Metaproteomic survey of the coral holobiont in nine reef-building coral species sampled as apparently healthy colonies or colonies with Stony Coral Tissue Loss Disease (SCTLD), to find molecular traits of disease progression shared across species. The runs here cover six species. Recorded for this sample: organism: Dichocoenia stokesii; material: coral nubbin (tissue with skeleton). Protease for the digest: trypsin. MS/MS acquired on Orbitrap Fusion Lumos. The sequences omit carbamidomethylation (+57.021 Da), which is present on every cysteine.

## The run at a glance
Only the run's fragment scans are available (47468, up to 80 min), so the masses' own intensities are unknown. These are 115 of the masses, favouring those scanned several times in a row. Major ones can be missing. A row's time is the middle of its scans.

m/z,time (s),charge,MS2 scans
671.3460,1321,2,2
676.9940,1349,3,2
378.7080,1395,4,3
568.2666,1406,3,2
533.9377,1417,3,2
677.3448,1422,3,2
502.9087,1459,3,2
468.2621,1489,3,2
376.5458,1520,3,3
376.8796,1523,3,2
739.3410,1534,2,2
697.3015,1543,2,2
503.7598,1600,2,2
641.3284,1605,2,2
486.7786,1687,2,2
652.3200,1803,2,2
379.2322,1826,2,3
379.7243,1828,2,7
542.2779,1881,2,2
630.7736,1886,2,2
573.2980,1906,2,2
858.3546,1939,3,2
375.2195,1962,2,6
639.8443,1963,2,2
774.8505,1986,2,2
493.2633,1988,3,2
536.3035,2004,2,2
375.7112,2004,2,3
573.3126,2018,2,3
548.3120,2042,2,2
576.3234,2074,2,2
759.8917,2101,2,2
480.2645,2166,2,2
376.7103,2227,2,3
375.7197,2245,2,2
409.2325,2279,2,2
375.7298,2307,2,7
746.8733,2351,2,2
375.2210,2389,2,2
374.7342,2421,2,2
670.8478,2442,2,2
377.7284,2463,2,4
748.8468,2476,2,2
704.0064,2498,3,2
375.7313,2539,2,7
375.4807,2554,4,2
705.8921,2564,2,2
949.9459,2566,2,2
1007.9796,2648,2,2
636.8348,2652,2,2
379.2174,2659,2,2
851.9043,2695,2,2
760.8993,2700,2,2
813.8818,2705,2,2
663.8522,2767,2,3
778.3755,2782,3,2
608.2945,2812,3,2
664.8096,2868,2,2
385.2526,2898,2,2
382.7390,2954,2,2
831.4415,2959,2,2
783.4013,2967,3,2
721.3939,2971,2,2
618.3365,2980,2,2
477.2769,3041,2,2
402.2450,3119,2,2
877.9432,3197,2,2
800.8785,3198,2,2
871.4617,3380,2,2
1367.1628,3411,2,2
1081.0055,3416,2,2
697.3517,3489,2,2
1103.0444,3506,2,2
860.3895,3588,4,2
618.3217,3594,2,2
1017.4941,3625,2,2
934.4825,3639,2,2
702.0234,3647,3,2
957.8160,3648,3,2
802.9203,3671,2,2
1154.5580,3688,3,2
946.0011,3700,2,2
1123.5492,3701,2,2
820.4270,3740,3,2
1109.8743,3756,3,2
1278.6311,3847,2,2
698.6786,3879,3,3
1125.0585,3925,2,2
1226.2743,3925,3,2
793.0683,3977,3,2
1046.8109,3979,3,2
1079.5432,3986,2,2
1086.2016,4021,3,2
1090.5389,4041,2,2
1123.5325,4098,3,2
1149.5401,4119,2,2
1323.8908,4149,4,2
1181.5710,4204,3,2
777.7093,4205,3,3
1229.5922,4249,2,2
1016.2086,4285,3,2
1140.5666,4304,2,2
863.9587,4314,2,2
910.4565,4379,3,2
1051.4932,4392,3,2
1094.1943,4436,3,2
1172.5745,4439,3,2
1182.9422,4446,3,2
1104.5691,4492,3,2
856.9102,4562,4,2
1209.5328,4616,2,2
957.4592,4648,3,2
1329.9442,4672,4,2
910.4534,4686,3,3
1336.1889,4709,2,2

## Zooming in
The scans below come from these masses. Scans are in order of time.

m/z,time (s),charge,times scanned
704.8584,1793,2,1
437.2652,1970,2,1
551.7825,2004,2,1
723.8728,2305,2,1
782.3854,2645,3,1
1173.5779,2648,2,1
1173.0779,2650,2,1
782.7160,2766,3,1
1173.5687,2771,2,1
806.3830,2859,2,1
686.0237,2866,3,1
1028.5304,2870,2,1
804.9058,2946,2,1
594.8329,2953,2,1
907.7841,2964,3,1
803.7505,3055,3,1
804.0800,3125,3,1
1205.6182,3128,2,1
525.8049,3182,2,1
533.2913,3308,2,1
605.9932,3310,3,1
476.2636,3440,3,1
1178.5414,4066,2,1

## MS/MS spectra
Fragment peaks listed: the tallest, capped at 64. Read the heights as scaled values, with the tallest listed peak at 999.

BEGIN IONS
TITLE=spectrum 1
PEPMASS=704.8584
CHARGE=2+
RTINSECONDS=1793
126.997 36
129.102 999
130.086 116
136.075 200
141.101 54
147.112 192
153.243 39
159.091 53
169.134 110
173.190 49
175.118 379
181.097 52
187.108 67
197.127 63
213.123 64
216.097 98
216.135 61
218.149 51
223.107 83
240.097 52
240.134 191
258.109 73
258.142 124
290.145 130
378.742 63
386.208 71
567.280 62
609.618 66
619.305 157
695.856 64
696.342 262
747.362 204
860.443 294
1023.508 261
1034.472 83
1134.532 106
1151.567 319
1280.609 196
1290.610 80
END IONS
Top candidate: KEQYLQSIEDR
Estimated confidence: confident, 99%
Alternative assignments: none found
Matched peaks: 136.08 -> imm(Y), 175.12 -> y1, 216.10 -> int QS, 240.10 -> int EQ-H2O, 240.13 -> b2-H2O, 258.11 -> int EQ, 258.14 -> b2, 290.15 -> y2, 567.28 -> y9-H2O²⁺, 619.31 -> y5, 695.86 -> precursor-H2O²⁺, 696.34 -> precursor-NH3²⁺, 747.36 -> y6, 860.44 -> y7, 1023.51 -> y8, 1134.53 -> y9-NH3, 1151.57 -> y9, 1280.61 -> y10

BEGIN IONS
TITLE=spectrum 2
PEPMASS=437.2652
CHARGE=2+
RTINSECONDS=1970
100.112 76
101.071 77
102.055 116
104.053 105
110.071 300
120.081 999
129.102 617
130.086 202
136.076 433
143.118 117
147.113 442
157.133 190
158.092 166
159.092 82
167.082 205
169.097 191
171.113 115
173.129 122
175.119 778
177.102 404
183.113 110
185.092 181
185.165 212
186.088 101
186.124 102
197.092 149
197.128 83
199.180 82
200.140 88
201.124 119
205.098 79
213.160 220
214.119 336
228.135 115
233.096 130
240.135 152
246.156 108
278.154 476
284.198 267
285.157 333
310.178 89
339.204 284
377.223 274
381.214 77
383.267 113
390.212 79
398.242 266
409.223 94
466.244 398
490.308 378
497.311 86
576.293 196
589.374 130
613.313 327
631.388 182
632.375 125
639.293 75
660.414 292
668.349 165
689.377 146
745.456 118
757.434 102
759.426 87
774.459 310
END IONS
Top candidate: VNAVLVMK
Estimated confidence: confident, 99%
Alternative assignments: none found
Matched peaks: 104.05 -> imm(M), 129.10 -> y1-H2O, 130.09 -> y1-NH3, 147.11 -> y1, 186.12 -> a2, 197.09 -> b2-NH3, 214.12 -> b2, 278.15 -> y2, 284.20 -> int AVL, 285.16 -> b3, 377.22 -> y3, 383.27 -> int AVLV, 398.24 -> int NAVL, 490.31 -> y4, 497.31 -> b5, 589.37 -> y5, 660.41 -> y6, 757.43 -> y7-NH3, 774.46 -> y7

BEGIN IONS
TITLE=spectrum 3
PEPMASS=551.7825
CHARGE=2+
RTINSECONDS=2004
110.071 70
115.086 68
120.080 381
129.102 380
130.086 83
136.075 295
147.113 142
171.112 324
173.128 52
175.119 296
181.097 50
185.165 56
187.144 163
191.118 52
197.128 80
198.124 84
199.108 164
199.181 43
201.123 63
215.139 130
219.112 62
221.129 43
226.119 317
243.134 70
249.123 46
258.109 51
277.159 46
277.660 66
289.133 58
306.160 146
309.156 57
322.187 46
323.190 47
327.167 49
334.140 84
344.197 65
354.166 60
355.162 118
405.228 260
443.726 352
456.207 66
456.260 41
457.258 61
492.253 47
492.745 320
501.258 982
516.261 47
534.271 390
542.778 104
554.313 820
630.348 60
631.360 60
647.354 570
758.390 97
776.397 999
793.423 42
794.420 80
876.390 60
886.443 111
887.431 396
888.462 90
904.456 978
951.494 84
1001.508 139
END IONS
Top candidate: TPQELEVMR
Estimated confidence: confident, 99%
Alternative assignments: none found
Matched peaks: 171.11 -> a2, 175.12 -> y1, 181.10 -> b2-H2O, 198.12 -> int PQ-CO, 199.11 -> b2, 215.14 -> int EL-CO, 226.12 -> int PQ, 243.13 -> int EL, 258.11 -> int QE, 289.13 -> y2-NH3, 306.16 -> y2, 309.16 -> b3-H2O, 327.17 -> b3, 355.16 -> int PQE, 405.23 -> y3, 443.73 -> y7-H2O²⁺, 456.21 -> b4, 492.25 -> y8-H2O²⁺, 492.75 -> y8-NH3²⁺, 501.26 -> y8²⁺, 516.26 -> y4-H2O, 534.27 -> y4, 542.78 -> precursor-H2O²⁺, 647.35 -> y5, 758.39 -> y6-H2O, 776.40 -> y6, 886.44 -> y7-H2O, 887.43 -> y7-NH3, 904.46 -> y7, 1001.51 -> y8

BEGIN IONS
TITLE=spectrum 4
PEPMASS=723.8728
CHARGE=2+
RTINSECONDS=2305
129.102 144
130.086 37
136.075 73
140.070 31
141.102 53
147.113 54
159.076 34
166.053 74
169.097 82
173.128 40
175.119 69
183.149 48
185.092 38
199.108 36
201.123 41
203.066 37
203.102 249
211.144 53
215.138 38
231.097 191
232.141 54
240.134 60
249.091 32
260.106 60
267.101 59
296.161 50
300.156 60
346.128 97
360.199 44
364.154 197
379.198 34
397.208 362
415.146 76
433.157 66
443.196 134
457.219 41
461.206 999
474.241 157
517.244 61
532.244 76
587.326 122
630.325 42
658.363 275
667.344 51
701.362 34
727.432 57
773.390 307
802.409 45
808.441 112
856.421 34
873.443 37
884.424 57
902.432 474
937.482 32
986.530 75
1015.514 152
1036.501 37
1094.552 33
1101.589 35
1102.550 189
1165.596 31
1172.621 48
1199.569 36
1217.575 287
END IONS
Top candidate: MQKEITALAPPTM(ox)
Estimated confidence: confident, 99%
Alternative assignments: none found
Matched peaks: 166.05 -> y1, 203.10 -> y2-CH4SO, 249.09 -> y2-H2O, 260.11 -> b2, 267.10 -> y2, 296.16 -> int PPT, 300.16 -> y3-CH4SO, 364.15 -> y3, 397.21 -> y4-CH4SO, 443.20 -> y4-H2O, 461.21 -> y4, 517.24 -> b4, 532.24 -> y5, 630.33 -> b5, 802.41 -> b7, 986.53 -> b9

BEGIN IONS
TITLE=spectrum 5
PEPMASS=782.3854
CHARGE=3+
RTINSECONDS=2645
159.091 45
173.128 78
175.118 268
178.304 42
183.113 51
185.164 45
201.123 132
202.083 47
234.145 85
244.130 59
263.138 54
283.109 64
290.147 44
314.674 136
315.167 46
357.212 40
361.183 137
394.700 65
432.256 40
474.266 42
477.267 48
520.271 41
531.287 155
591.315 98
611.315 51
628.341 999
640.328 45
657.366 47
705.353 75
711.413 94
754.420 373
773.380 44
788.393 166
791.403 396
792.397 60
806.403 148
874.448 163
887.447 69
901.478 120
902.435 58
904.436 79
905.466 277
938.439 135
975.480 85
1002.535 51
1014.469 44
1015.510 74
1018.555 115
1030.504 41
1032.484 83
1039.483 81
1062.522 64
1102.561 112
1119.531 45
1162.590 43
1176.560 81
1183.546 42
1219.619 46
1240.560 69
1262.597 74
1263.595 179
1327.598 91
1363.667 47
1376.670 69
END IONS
Top candidate: KDLYANTVLSGGSTMYPGISDR
Estimated confidence: confident, 99%
Alternative assignments: none found
Matched peaks: 175.12 -> y1, 202.08 -> int SGG, 244.13 -> b2, 290.15 -> y2, 315.17 -> int NTV, 357.21 -> b3, 394.70 -> b7-H2O²⁺, 520.27 -> b4, 591.32 -> b5, 705.35 -> b6, 788.39 -> b7-H2O, 806.40 -> b7, 887.45 -> b8-H2O, 904.44 -> y18-H2O²⁺, 905.47 -> b8, 938.44 -> y8, 1018.56 -> b9, 1039.48 -> y9, 1162.59 -> b11, 1183.55 -> y11, 1219.62 -> b12, 1240.56 -> y12, 1327.60 -> y13

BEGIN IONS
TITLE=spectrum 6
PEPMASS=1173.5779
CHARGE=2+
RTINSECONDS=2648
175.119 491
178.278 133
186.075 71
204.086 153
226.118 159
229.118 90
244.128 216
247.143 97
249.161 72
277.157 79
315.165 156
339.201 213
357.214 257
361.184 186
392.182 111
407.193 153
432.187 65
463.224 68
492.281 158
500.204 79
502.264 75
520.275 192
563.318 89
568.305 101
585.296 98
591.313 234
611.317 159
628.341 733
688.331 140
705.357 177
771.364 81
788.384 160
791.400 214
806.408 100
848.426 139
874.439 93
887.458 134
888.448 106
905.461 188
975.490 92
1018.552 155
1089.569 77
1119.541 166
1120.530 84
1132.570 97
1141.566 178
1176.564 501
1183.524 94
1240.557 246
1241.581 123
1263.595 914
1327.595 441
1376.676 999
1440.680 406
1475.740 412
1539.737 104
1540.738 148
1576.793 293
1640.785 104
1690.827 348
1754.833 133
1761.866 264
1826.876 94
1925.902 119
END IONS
Top candidate: KDLYANTVLSGGSTMYPGISDR picked at isotope +1
Estimated confidence: confident, 98%
Alternative assignments: none found
Matched peaks: 175.12 -> y1, 226.12 -> b2-H2O, 244.13 -> b2, 315.17 -> int NTV, 339.20 -> b3-H2O, 357.21 -> b3, 392.18 -> int DLY, 492.28 -> a4, 502.26 -> b4-H2O, 520.28 -> b4, 563.32 -> a5, 591.31 -> b5, 688.33 -> b6-NH3, 705.36 -> b6, 788.38 -> b7-H2O, 806.41 -> b7, 887.46 -> b8-H2O, 888.45 -> b8-NH3, 905.46 -> b8, 1018.55 -> b9, 1183.52 -> y11, 1240.56 -> y12, 1327.60 -> y13, 1440.68 -> y14, 1539.74 -> y15, 1540.74 -> y15 iso1, 1640.79 -> y16, 1754.83 -> y17

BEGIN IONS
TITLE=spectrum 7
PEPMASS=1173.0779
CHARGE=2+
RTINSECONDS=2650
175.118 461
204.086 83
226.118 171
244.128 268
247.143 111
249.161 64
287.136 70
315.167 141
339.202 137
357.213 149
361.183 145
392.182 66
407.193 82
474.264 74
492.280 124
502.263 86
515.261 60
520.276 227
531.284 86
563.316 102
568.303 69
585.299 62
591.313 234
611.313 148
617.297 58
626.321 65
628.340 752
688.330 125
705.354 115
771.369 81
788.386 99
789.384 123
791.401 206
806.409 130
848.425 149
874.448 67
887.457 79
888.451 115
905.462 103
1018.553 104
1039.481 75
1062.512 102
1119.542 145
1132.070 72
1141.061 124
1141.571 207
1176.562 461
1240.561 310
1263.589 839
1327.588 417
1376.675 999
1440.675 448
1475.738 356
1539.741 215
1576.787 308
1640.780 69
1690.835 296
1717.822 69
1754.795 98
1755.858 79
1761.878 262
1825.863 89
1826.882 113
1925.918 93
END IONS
Same neutral mass as scan 5, in a different charge state and at about the same time. Recurring here: scan 5's b6, b7, b8, b9, y1, y9, y12 and y13.
Top candidate: KDLYANTVLSGGSTMYPGISDR
Estimated confidence: confident, 99%
Alternative assignments: none found
Matched peaks: 175.12 -> y1, 226.12 -> b2-H2O, 244.13 -> b2, 287.14 -> int ANT, 315.17 -> int NTV, 339.20 -> b3-H2O, 357.21 -> b3, 392.18 -> int DLY, 492.28 -> a4, 502.26 -> b4-H2O, 520.28 -> b4, 563.32 -> a5, 591.31 -> b5, 626.32 -> y6-H2O, 688.33 -> b6-NH3, 705.35 -> b6, 788.39 -> b7-H2O, 789.38 -> b7-NH3, 806.41 -> b7, 887.46 -> b8-H2O, 888.45 -> b8-NH3, 905.46 -> b8, 1018.55 -> b9, 1039.48 -> y9, 1240.56 -> y12, 1327.59 -> y13, 1440.68 -> y14, 1539.74 -> y15, 1640.78 -> y16, 1825.86 -> y18

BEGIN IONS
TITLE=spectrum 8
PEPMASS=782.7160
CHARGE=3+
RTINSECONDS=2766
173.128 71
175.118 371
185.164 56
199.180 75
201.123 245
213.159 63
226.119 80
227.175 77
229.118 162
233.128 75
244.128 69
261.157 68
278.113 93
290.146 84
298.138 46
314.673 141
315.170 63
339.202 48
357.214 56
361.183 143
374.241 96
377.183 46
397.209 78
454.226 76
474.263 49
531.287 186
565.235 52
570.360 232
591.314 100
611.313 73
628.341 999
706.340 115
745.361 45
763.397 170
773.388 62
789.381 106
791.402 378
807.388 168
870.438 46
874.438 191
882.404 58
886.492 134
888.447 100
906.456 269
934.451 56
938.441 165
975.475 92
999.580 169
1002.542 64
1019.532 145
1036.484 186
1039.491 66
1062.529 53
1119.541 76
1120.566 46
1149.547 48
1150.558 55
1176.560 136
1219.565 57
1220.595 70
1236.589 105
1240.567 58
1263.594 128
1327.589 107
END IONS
Relative to scan 7, this peptide measures about 0.98 Da heavier. The peaks in common include scan 7's b2, b3, b5, y1, y9, y12 and y13. Shifted by that mass: scan 7's b6 to 706.34, b7 to 807.39, b8 to 906.46, b9 to 1019.53.
Top candidate: KDLYAN(deam)TVLSGGSTMYPGISDR
Estimated confidence: confident, 98%
Alternative assignments: none found
Matched peaks: 175.12 -> y1, 226.12 -> b2-H2O, 244.13 -> b2, 290.15 -> y2, 339.20 -> b3-H2O, 357.21 -> b3, 377.18 -> y3, 591.31 -> b5, 706.34 -> b6, 789.38 -> b7-H2O, 807.39 -> b7, 888.45 -> b8-H2O, 906.46 -> b8, 938.44 -> y8, 1019.53 -> b9, 1039.49 -> y9, 1220.60 -> b12, 1240.57 -> y12, 1327.59 -> y13

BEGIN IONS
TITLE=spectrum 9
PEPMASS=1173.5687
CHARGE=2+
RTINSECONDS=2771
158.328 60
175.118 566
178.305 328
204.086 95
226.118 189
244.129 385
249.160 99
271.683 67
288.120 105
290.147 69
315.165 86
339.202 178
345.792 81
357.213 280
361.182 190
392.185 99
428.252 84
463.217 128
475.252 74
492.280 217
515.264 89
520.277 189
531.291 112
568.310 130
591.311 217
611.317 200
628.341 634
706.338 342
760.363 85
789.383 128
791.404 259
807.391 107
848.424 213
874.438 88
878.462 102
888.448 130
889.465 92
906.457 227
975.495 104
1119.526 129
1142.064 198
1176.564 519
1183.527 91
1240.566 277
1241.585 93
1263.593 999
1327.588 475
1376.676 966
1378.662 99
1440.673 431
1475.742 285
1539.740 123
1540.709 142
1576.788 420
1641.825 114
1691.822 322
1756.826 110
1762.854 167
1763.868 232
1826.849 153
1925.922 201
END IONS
Same neutral mass as scan 8, at another charge and at about the same time. Recurring here: that scan's b5, b6, b7, b8, y1, y2, y12 and y13.
Top candidate: KDLYAN(deam)TVLSGGSTMYPGISDR
Estimated confidence: fairly confident, 95%
Alternative assignments: none found
Matched peaks: 175.12 -> y1, 226.12 -> b2-H2O, 244.13 -> b2, 288.12 -> int AN(deam)T, 290.15 -> y2, 315.17 -> int LSGG, 339.20 -> b3-H2O, 357.21 -> b3, 463.22 -> int DLYA, 492.28 -> a4, 520.28 -> b4, 591.31 -> b5, 706.34 -> b6, 789.38 -> b7-H2O, 807.39 -> b7, 878.46 -> a8, 888.45 -> b8-H2O, 906.46 -> b8, 1183.53 -> y11, 1240.57 -> y12, 1327.59 -> y13, 1440.67 -> y14, 1539.74 -> b15, 1826.85 -> y18

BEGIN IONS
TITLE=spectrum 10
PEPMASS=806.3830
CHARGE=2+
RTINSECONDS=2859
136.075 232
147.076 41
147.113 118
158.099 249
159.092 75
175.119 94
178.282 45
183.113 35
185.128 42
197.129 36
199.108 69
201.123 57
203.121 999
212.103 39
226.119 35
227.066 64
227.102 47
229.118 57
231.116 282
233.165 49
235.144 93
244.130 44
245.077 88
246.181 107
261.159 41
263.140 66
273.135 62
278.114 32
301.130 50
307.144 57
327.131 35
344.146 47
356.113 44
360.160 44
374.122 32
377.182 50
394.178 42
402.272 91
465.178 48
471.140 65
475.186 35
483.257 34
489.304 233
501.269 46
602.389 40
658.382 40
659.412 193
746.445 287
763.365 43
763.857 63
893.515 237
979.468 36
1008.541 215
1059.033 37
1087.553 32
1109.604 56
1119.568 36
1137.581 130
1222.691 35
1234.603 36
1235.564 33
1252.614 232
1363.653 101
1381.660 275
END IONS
Top candidate: MVEDEDFSGISGVVK
Estimated confidence: confident, 99%
Alternative assignments: none found
Matched peaks: 147.11 -> y1, 183.11 -> int IS-H2O, 201.12 -> int IS, 203.12 -> a2, 226.12 -> int SGV-H2O, 227.07 -> int ED-H2O, 229.12 -> int VE, 231.12 -> b2, 244.13 -> int SGV, 245.08 -> int ED, 246.18 -> y2, 344.15 -> int VED, 356.11 -> int EDE-H2O, 360.16 -> b3, 374.12 -> int EDE, 402.27 -> y4, 475.19 -> b4, 489.30 -> y5, 602.39 -> y6, 659.41 -> y7, 746.45 -> y8, 893.52 -> y9, 1008.54 -> y10, 1119.57 -> y11-H2O, 1137.58 -> y11, 1234.60 -> y12-H2O, 1252.61 -> y12, 1363.65 -> y13-H2O, 1381.66 -> y13

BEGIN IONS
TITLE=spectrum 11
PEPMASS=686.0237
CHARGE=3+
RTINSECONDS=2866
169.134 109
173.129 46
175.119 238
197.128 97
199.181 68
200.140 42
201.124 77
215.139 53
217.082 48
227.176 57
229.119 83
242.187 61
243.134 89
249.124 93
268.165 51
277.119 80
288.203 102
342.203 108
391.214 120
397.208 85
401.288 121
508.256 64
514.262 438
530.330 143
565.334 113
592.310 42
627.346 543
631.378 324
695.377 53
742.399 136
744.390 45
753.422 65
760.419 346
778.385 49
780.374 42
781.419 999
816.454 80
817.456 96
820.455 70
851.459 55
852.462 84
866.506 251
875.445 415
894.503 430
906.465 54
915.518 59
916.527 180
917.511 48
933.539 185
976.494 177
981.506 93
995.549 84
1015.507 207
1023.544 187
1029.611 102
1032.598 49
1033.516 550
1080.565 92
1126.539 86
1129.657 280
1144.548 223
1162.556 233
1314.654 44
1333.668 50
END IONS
Top candidate: IREDLPGLEGTDETELIR
Estimated confidence: confident, 99%
Alternative assignments: none found
Matched peaks: 175.12 -> y1, 199.18 -> int LI-CO, 201.12 -> int DL-CO, 215.14 -> int LE-CO, 217.08 -> int TD, 227.18 -> int LI, 229.12 -> int DL, 243.13 -> int LE, 249.12 -> b4-NH3²⁺, 268.17 -> int LPG, 288.20 -> y2, 391.21 -> b7²⁺, 397.21 -> int PGLE, 401.29 -> y3, 508.26 -> y9-H2O²⁺, 514.26 -> b4, 530.33 -> y4, 627.35 -> b5, 631.38 -> y5, 753.42 -> a7, 760.42 -> y6, 781.42 -> b7, 866.51 -> a8, 875.45 -> y7, 894.50 -> b8, 976.49 -> y8, 995.55 -> a9, 1015.51 -> y9-H2O, 1023.54 -> b9, 1033.52 -> y9, 1080.57 -> b10, 1144.55 -> y10-H2O, 1162.56 -> y10, 1314.65 -> y12-H2O

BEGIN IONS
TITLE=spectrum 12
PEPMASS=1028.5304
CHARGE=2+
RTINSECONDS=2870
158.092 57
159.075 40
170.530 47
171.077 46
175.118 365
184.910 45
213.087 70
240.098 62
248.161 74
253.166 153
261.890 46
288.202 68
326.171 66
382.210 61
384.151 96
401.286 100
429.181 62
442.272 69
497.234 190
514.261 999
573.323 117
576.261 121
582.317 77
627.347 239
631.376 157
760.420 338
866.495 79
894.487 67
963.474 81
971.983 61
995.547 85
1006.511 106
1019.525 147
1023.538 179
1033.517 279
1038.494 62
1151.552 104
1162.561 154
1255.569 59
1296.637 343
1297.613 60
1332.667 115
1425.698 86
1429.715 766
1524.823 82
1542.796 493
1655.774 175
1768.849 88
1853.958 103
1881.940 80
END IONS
The same neutral mass as scan 11, at another charge and at about the same time. Shared peaks include scan 11's b9, y1, y2, y3, y5, y6, y9 and y10.
Top candidate: IREDLPGLEGTDETELIR
Estimated confidence: confident, 99%
Alternative assignments: none found
Matched peaks: 158.09 -> y1-NH3, 159.08 -> int GT, 175.12 -> y1, 253.17 -> b2-NH3, 288.20 -> y2, 326.17 -> int DLP, 382.21 -> b3-NH3, 401.29 -> y3, 497.23 -> b4-NH3, 514.26 -> b4, 627.35 -> b5, 631.38 -> y5, 760.42 -> y6, 963.47 -> y17-NH3²⁺, 971.98 -> y17²⁺, 995.55 -> a9, 1006.51 -> b9-NH3, 1019.53 -> precursor-H2O²⁺, 1023.54 -> b9, 1033.52 -> y9, 1162.56 -> y10, 1296.64 -> b12, 1332.67 -> y12, 1425.70 -> b13, 1429.72 -> y13, 1542.80 -> y14, 1655.77 -> b15, 1768.85 -> b16, 1881.94 -> b17

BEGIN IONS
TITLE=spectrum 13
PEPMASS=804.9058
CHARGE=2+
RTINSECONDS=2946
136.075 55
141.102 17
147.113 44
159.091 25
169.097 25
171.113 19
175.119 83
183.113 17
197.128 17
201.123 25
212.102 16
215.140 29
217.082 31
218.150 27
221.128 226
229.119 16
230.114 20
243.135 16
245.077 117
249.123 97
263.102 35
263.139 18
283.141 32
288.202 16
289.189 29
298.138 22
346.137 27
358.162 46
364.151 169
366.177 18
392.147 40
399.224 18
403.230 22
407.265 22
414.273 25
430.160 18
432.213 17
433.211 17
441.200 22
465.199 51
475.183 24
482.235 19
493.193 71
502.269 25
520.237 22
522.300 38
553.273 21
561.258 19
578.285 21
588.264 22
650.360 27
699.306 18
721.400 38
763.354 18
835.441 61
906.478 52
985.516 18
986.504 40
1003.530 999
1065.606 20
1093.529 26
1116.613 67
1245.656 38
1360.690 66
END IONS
Top candidate: TFDELPANAQAYIR
Estimated confidence: confident, 99%
Alternative assignments: none found
Matched peaks: 136.08 -> imm(Y), 141.10 -> int PA-CO, 169.10 -> int PA, 175.12 -> y1, 215.14 -> int EL-CO, 217.08 -> int DE-CO, 221.13 -> a2, 243.14 -> int EL, 245.08 -> int DE, 249.12 -> b2, 263.10 -> int FD, 283.14 -> int PAN, 288.20 -> y2, 346.14 -> b3-H2O, 358.16 -> int DEL, 364.15 -> b3, 392.15 -> int FDE, 465.20 -> a4, 475.18 -> b4-H2O, 482.24 -> int PANAQ, 493.19 -> b4, 502.27 -> y9²⁺, 522.30 -> y4, 553.27 -> int PANAQA, 588.26 -> b5-H2O, 650.36 -> y5, 721.40 -> y6, 835.44 -> y7, 906.48 -> y8, 986.50 -> y9-NH3, 1003.53 -> y9, 1116.61 -> y10, 1245.66 -> y11, 1360.69 -> y12

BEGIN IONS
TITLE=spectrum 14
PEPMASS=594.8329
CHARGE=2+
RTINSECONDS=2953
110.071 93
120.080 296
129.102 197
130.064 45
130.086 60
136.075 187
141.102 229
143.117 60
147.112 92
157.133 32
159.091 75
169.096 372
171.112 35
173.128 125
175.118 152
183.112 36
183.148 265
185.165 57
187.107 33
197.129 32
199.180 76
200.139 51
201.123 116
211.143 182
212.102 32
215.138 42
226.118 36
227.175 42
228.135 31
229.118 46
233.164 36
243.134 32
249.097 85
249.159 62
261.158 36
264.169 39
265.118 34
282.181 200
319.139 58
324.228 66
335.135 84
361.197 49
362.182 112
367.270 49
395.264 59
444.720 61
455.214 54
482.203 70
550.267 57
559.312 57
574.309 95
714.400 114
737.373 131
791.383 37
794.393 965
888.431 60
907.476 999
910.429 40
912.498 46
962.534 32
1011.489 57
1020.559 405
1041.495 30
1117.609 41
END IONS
Top candidate: APILGYWNVR
Estimated confidence: confident, 99%
Alternative assignments: none found
Matched peaks: 136.08 -> imm(Y), 141.10 -> a2, 143.12 -> int LG-CO, 159.09 -> imm(W), 169.10 -> b2, 171.11 -> int LG, 175.12 -> y1, 183.15 -> int PI-CO, 199.18 -> int IL-CO, 211.14 -> int PI, 227.18 -> int IL, 264.17 -> b3-H2O, 282.18 -> b3, 324.23 -> int PIL, 367.27 -> a4, 395.26 -> b4, 559.31 -> y9²⁺, 574.31 -> y4, 737.37 -> y5, 794.39 -> y6, 907.48 -> y7, 1020.56 -> y8, 1117.61 -> y9

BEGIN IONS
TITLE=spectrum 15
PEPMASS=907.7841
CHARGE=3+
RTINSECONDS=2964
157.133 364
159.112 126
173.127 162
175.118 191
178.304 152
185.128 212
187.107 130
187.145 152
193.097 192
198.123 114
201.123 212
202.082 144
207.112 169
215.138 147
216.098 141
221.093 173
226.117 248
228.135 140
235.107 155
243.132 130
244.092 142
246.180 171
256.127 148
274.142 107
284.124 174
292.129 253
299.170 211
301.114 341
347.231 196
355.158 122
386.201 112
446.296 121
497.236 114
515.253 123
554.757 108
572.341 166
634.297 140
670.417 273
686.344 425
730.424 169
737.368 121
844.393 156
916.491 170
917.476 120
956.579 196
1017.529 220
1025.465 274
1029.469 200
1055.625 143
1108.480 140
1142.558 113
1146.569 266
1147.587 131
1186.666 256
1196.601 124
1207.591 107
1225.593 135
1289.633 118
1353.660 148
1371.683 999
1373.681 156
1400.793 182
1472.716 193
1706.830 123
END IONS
Top candidate: ALNSDNTLSVSFTPQETGEHFVTVK
Estimated confidence: confident, 99%
Alternative assignments: none found
Matched peaks: 157.13 -> a2, 185.13 -> b2, 215.14 -> y4-NH3²⁺, 246.18 -> y2, 299.17 -> b3, 347.23 -> y3, 355.16 -> int PQE, 386.20 -> b4, 446.30 -> y4, 686.34 -> y12²⁺, 730.42 -> y6, 916.49 -> y8, 1017.53 -> y9, 1146.57 -> y10, 1353.66 -> y12-H2O, 1371.68 -> y12, 1472.72 -> y13, 1706.83 -> y15

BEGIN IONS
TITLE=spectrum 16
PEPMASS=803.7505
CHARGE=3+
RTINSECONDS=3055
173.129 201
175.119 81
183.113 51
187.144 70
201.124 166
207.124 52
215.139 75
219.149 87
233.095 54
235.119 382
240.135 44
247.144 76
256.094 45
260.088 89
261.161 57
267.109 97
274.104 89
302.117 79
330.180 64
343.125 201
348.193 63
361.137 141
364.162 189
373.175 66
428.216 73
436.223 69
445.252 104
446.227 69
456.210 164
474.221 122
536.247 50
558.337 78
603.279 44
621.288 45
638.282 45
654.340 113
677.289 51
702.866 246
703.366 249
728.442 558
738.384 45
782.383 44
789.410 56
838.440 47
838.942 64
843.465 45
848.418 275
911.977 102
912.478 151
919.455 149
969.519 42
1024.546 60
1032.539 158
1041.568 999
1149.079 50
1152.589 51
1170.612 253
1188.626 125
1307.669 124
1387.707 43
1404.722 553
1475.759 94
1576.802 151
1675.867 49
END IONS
Top candidate: ISGDTIFVTAPHEPTDGIIGVNR
Estimated confidence: confident, 99%
Alternative assignments: none found
Matched peaks: 173.13 -> a2, 175.12 -> y1, 183.11 -> b2-H2O, 187.14 -> int TI-CO, 201.12 -> b2, 207.12 -> int PH-CO, 215.14 -> int TI, 219.15 -> int FV-CO, 235.12 -> int PH, 240.14 -> b3-H2O, 247.14 -> int FV, 256.09 -> int GDT-H2O, 260.09 -> int SGD, 261.16 -> int IF, 267.11 -> int HE, 274.10 -> int GDT, 330.18 -> int FVT-H2O, 348.19 -> int FVT, 361.14 -> int SGDT, 364.16 -> int PHE, 373.18 -> b4, 445.25 -> y4, 446.23 -> a5, 456.21 -> b5-H2O, 474.22 -> b5, 558.34 -> y5, 654.34 -> y12²⁺, 677.29 -> int PHEPTD, 702.87 -> y13²⁺, 703.37 -> y13²⁺ iso1, 728.44 -> y7, 738.38 -> y14²⁺, 838.44 -> y16²⁺, 838.94 -> y16²⁺ iso1, 843.47 -> y8, 911.98 -> y17²⁺, 912.48 -> y17²⁺ iso1, 1024.55 -> y10-NH3, 1041.57 -> y10, 1170.61 -> y11, 1307.67 -> y12, 1387.71 -> y13-NH3, 1404.72 -> y13, 1475.76 -> y14, 1576.80 -> y15, 1675.87 -> y16

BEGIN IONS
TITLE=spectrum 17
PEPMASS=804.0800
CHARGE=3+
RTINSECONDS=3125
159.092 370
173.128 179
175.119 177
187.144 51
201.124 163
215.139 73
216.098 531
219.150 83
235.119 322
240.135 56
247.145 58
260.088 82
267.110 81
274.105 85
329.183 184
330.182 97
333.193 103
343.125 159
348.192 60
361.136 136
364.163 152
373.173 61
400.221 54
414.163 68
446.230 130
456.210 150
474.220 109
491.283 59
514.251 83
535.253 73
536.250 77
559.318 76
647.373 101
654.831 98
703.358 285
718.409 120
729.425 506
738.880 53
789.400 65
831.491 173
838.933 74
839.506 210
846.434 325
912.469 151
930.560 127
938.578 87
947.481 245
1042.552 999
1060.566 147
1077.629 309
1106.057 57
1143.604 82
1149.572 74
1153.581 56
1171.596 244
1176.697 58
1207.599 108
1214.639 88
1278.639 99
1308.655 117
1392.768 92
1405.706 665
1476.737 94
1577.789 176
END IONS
Compared with scan 16, this peptide measures about 0.99 Da heavier. Recurring here: that scan's b2, b4, b5 and y1. Moved by the same mass: that scan's y5 to 559.32, y7 to 729.43, y10 to 1042.55, y11 to 1171.60, y12 to 1308.66.
Top candidate: ISGDTIFVTAPHEPTDGIIGVN(deam)R
Estimated confidence: fairly confident, 95%
Alternative assignments: none found
Matched peaks: 173.13 -> a2, 175.12 -> y1, 187.14 -> int TI-CO, 201.12 -> b2, 215.14 -> int TI, 219.15 -> int FV-CO, 235.12 -> int PH, 240.14 -> b3-H2O, 247.15 -> int FV, 260.09 -> int SGD, 267.11 -> int HE, 274.11 -> int GDT, 330.18 -> int FVT-H2O, 348.19 -> int FVT, 361.14 -> int SGDT, 364.16 -> int PHE, 373.17 -> b4, 456.21 -> b5-H2O, 474.22 -> b5, 559.32 -> y5, 654.83 -> y12²⁺, 703.36 -> y13²⁺, 729.43 -> y7, 738.88 -> y14²⁺, 789.40 -> y15²⁺, 838.93 -> y16²⁺, 912.47 -> y17²⁺, 1042.55 -> y10, 1153.58 -> y11-H2O, 1171.60 -> y11, 1308.66 -> y12, 1405.71 -> y13, 1476.74 -> y14, 1577.79 -> y15

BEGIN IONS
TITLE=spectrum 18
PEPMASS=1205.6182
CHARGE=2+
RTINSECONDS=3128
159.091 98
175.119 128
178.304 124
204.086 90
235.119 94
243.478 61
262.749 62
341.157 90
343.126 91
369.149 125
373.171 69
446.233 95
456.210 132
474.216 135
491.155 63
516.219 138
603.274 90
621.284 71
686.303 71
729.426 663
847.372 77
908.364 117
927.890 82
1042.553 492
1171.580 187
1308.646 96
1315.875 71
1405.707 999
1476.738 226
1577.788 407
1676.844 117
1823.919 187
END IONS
The same neutral mass as scan 17, in a different charge state and at about the same time. The peaks in common include that scan's y1, y7, y10, y11, y12, y13, y14 and y15.
Top candidate: ISGDTIFVTAPHEPTDGIIGVN(deam)R
Estimated confidence: fairly confident, 95%
Alternative assignments: none found
Matched peaks: 175.12 -> y1, 235.12 -> int PH, 373.17 -> b4, 446.23 -> y4, 456.21 -> b5-H2O, 474.22 -> b5, 729.43 -> y7, 1042.55 -> y10, 1171.58 -> y11, 1308.65 -> y12, 1405.71 -> y13, 1476.74 -> y14, 1577.79 -> y15, 1676.84 -> y16, 1823.92 -> y17

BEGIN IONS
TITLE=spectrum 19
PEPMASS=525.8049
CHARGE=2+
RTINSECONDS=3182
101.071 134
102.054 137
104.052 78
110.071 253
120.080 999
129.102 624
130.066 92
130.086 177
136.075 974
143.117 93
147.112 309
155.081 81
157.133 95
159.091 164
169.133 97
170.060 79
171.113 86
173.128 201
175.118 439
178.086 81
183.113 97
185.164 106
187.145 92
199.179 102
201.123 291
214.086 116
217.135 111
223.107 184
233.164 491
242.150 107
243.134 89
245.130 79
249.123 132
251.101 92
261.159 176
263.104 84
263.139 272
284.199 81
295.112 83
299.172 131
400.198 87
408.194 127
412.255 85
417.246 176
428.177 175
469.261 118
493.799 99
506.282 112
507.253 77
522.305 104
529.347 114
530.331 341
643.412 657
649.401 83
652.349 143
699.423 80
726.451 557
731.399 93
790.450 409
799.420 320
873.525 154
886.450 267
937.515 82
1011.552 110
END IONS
Top candidate: LFM(ox)LLLER
Estimated confidence: fairly confident, 95%
Alternative assignments: none found
Matched peaks: 102.05 -> imm(E), 104.05 -> imm(M), 120.08 -> imm(F), 175.12 -> y1, 233.16 -> a2, 261.16 -> b2, 408.19 -> b3, 417.25 -> y3, 469.26 -> y7²⁺, 530.33 -> y4, 643.41 -> y5, 726.45 -> y6-CH4SO, 790.45 -> y6, 937.52 -> y7

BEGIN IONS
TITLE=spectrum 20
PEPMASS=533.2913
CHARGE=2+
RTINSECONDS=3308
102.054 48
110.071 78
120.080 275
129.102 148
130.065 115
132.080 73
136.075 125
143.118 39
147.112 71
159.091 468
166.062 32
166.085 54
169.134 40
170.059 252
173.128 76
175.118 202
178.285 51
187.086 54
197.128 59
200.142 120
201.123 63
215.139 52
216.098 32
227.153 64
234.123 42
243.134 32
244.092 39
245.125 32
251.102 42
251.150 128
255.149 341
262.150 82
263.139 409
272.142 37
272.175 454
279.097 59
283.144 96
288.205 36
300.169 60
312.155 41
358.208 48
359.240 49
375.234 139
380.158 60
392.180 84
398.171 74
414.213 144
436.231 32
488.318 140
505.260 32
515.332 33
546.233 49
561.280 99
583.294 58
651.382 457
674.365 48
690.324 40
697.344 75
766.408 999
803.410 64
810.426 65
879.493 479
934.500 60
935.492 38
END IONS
Top candidate: WLDYLLSR
Estimated confidence: confident, 99%
Alternative assignments: none found
Matched peaks: 136.08 -> imm(Y), 159.09 -> imm(W), 173.13 -> int LS-CO, 175.12 -> y1, 201.12 -> int LS, 245.13 -> y2-NH3, 251.10 -> int DY-CO, 262.15 -> y2, 272.18 -> a2, 279.10 -> int DY, 300.17 -> b2, 358.21 -> y3-NH3, 375.23 -> y3, 392.18 -> int LDY, 488.32 -> y4, 651.38 -> y5, 766.41 -> y6, 879.49 -> y7

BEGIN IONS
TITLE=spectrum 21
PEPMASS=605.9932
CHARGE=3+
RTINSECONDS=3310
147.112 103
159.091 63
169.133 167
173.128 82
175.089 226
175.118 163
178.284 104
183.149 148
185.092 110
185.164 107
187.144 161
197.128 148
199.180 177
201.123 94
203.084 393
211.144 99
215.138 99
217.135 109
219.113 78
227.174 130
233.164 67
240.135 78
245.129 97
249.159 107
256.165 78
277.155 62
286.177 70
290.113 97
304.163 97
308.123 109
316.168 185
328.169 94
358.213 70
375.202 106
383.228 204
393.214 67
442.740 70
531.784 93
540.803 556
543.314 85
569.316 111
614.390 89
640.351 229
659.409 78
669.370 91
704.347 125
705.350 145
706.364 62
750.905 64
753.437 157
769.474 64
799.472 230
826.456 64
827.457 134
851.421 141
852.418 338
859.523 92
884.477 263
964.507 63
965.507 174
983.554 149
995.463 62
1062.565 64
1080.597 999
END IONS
Top candidate: MALYGSIPVMIAHSVAR
Estimated confidence: confident, 99%
Alternative assignments: none found
Matched peaks: 175.09 -> a2, 175.12 -> y1, 203.08 -> b2, 290.11 -> int YGS-H2O, 308.12 -> int YGS, 316.17 -> b3, 328.17 -> int PVM, 442.74 -> y8²⁺, 540.80 -> y10²⁺, 569.32 -> y5, 640.35 -> y6, 669.37 -> y13²⁺, 750.91 -> y14²⁺, 753.44 -> y7, 884.48 -> y8, 983.55 -> y9, 1080.60 -> y10

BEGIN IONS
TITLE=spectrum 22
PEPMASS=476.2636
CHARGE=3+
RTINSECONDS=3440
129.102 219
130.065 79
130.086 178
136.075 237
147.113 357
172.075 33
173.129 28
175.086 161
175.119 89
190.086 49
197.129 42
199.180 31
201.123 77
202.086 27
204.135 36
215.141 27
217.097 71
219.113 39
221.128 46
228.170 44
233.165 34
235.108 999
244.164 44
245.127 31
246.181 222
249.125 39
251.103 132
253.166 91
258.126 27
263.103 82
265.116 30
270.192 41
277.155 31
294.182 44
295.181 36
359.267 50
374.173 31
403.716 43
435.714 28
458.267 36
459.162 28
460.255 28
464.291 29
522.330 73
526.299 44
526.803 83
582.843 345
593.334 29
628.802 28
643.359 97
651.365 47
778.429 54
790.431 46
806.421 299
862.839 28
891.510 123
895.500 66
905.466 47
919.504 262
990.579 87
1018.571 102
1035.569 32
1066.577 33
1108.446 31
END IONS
Top candidate: DFLRPFEYIVK
Estimated confidence: confident, 99%
Alternative assignments: none found
Matched peaks: 129.10 -> y1-H2O, 130.09 -> y1-NH3, 136.08 -> imm(Y), 147.11 -> y1, 228.17 -> y2-H2O, 235.11 -> a2, 245.13 -> int PF, 246.18 -> y2, 263.10 -> b2, 270.19 -> int LR, 277.16 -> int YI, 359.27 -> y3, 374.17 -> int PFE, 522.33 -> y4, 526.30 -> y8²⁺, 582.84 -> y9²⁺, 651.37 -> y5, 895.50 -> y7, 905.47 -> b7

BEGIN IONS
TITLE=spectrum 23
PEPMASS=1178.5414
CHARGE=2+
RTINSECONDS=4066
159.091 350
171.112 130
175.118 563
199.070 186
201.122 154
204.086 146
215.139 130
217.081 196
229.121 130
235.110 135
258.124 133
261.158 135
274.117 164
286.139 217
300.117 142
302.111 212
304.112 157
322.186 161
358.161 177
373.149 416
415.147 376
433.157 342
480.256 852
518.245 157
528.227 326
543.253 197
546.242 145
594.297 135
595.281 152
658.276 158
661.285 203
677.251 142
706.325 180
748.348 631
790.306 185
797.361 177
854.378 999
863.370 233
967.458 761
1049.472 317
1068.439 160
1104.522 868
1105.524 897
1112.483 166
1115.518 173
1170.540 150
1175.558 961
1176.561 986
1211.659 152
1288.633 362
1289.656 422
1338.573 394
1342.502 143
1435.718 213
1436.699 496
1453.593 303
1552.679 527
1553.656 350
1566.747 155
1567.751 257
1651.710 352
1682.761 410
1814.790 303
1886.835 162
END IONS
Top candidate: ESTDLEDMFIAHIGAMDSFAR
Estimated confidence: fairly confident, 90%
Alternative assignments: none found
Matched peaks: 171.11 -> int IG, 175.12 -> y1, 199.07 -> b2-H2O, 217.08 -> b2, 261.16 -> int FI, 300.12 -> b3-H2O, 304.11 -> int STD, 322.19 -> int IAH, 358.16 -> int DLE, 415.15 -> b4-H2O, 433.16 -> b4, 480.26 -> y4, 518.25 -> a5, 528.23 -> b5-H2O, 546.24 -> b5, 595.28 -> y5, 790.31 -> b7, 797.36 -> y7, 854.38 -> y8, 967.46 -> y9, 1104.52 -> y10, 1105.52 -> y10 iso1, 1175.56 -> y11, 1176.56 -> y11 iso1, 1288.63 -> y12, 1435.72 -> y13, 1566.75 -> y14, 1567.75 -> y14 iso1

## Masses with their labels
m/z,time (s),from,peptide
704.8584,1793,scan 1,KEQYLQSIEDR
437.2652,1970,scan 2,VNAVLVMK
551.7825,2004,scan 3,TPQELEVMR
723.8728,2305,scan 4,MQKEITALAPPTM(ox)
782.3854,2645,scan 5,KDLYANTVLSGGSTMYPGISDR
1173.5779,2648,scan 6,KDLYANTVLSGGSTMYPGISDR picked at isotope +1
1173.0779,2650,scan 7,KDLYANTVLSGGSTMYPGISDR
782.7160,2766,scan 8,KDLYAN(deam)TVLSGGSTMYPGISDR
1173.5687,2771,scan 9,KDLYAN(deam)TVLSGGSTMYPGISDR
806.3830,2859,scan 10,MVEDEDFSGISGVVK
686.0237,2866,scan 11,IREDLPGLEGTDETELIR
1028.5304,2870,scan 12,IREDLPGLEGTDETELIR
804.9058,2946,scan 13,TFDELPANAQAYIR
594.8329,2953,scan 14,APILGYWNVR
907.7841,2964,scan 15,ALNSDNTLSVSFTPQETGEHFVTVK
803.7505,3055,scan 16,ISGDTIFVTAPHEPTDGIIGVNR
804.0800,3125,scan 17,ISGDTIFVTAPHEPTDGIIGVN(deam)R
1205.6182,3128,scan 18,ISGDTIFVTAPHEPTDGIIGVN(deam)R
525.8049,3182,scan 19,LFM(ox)LLLER
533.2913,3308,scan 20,WLDYLLSR
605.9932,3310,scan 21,MALYGSIPVMIAHSVAR
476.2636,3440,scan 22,DFLRPFEYIVK
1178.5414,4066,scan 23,ESTDLEDMFIAHIGAMDSFAR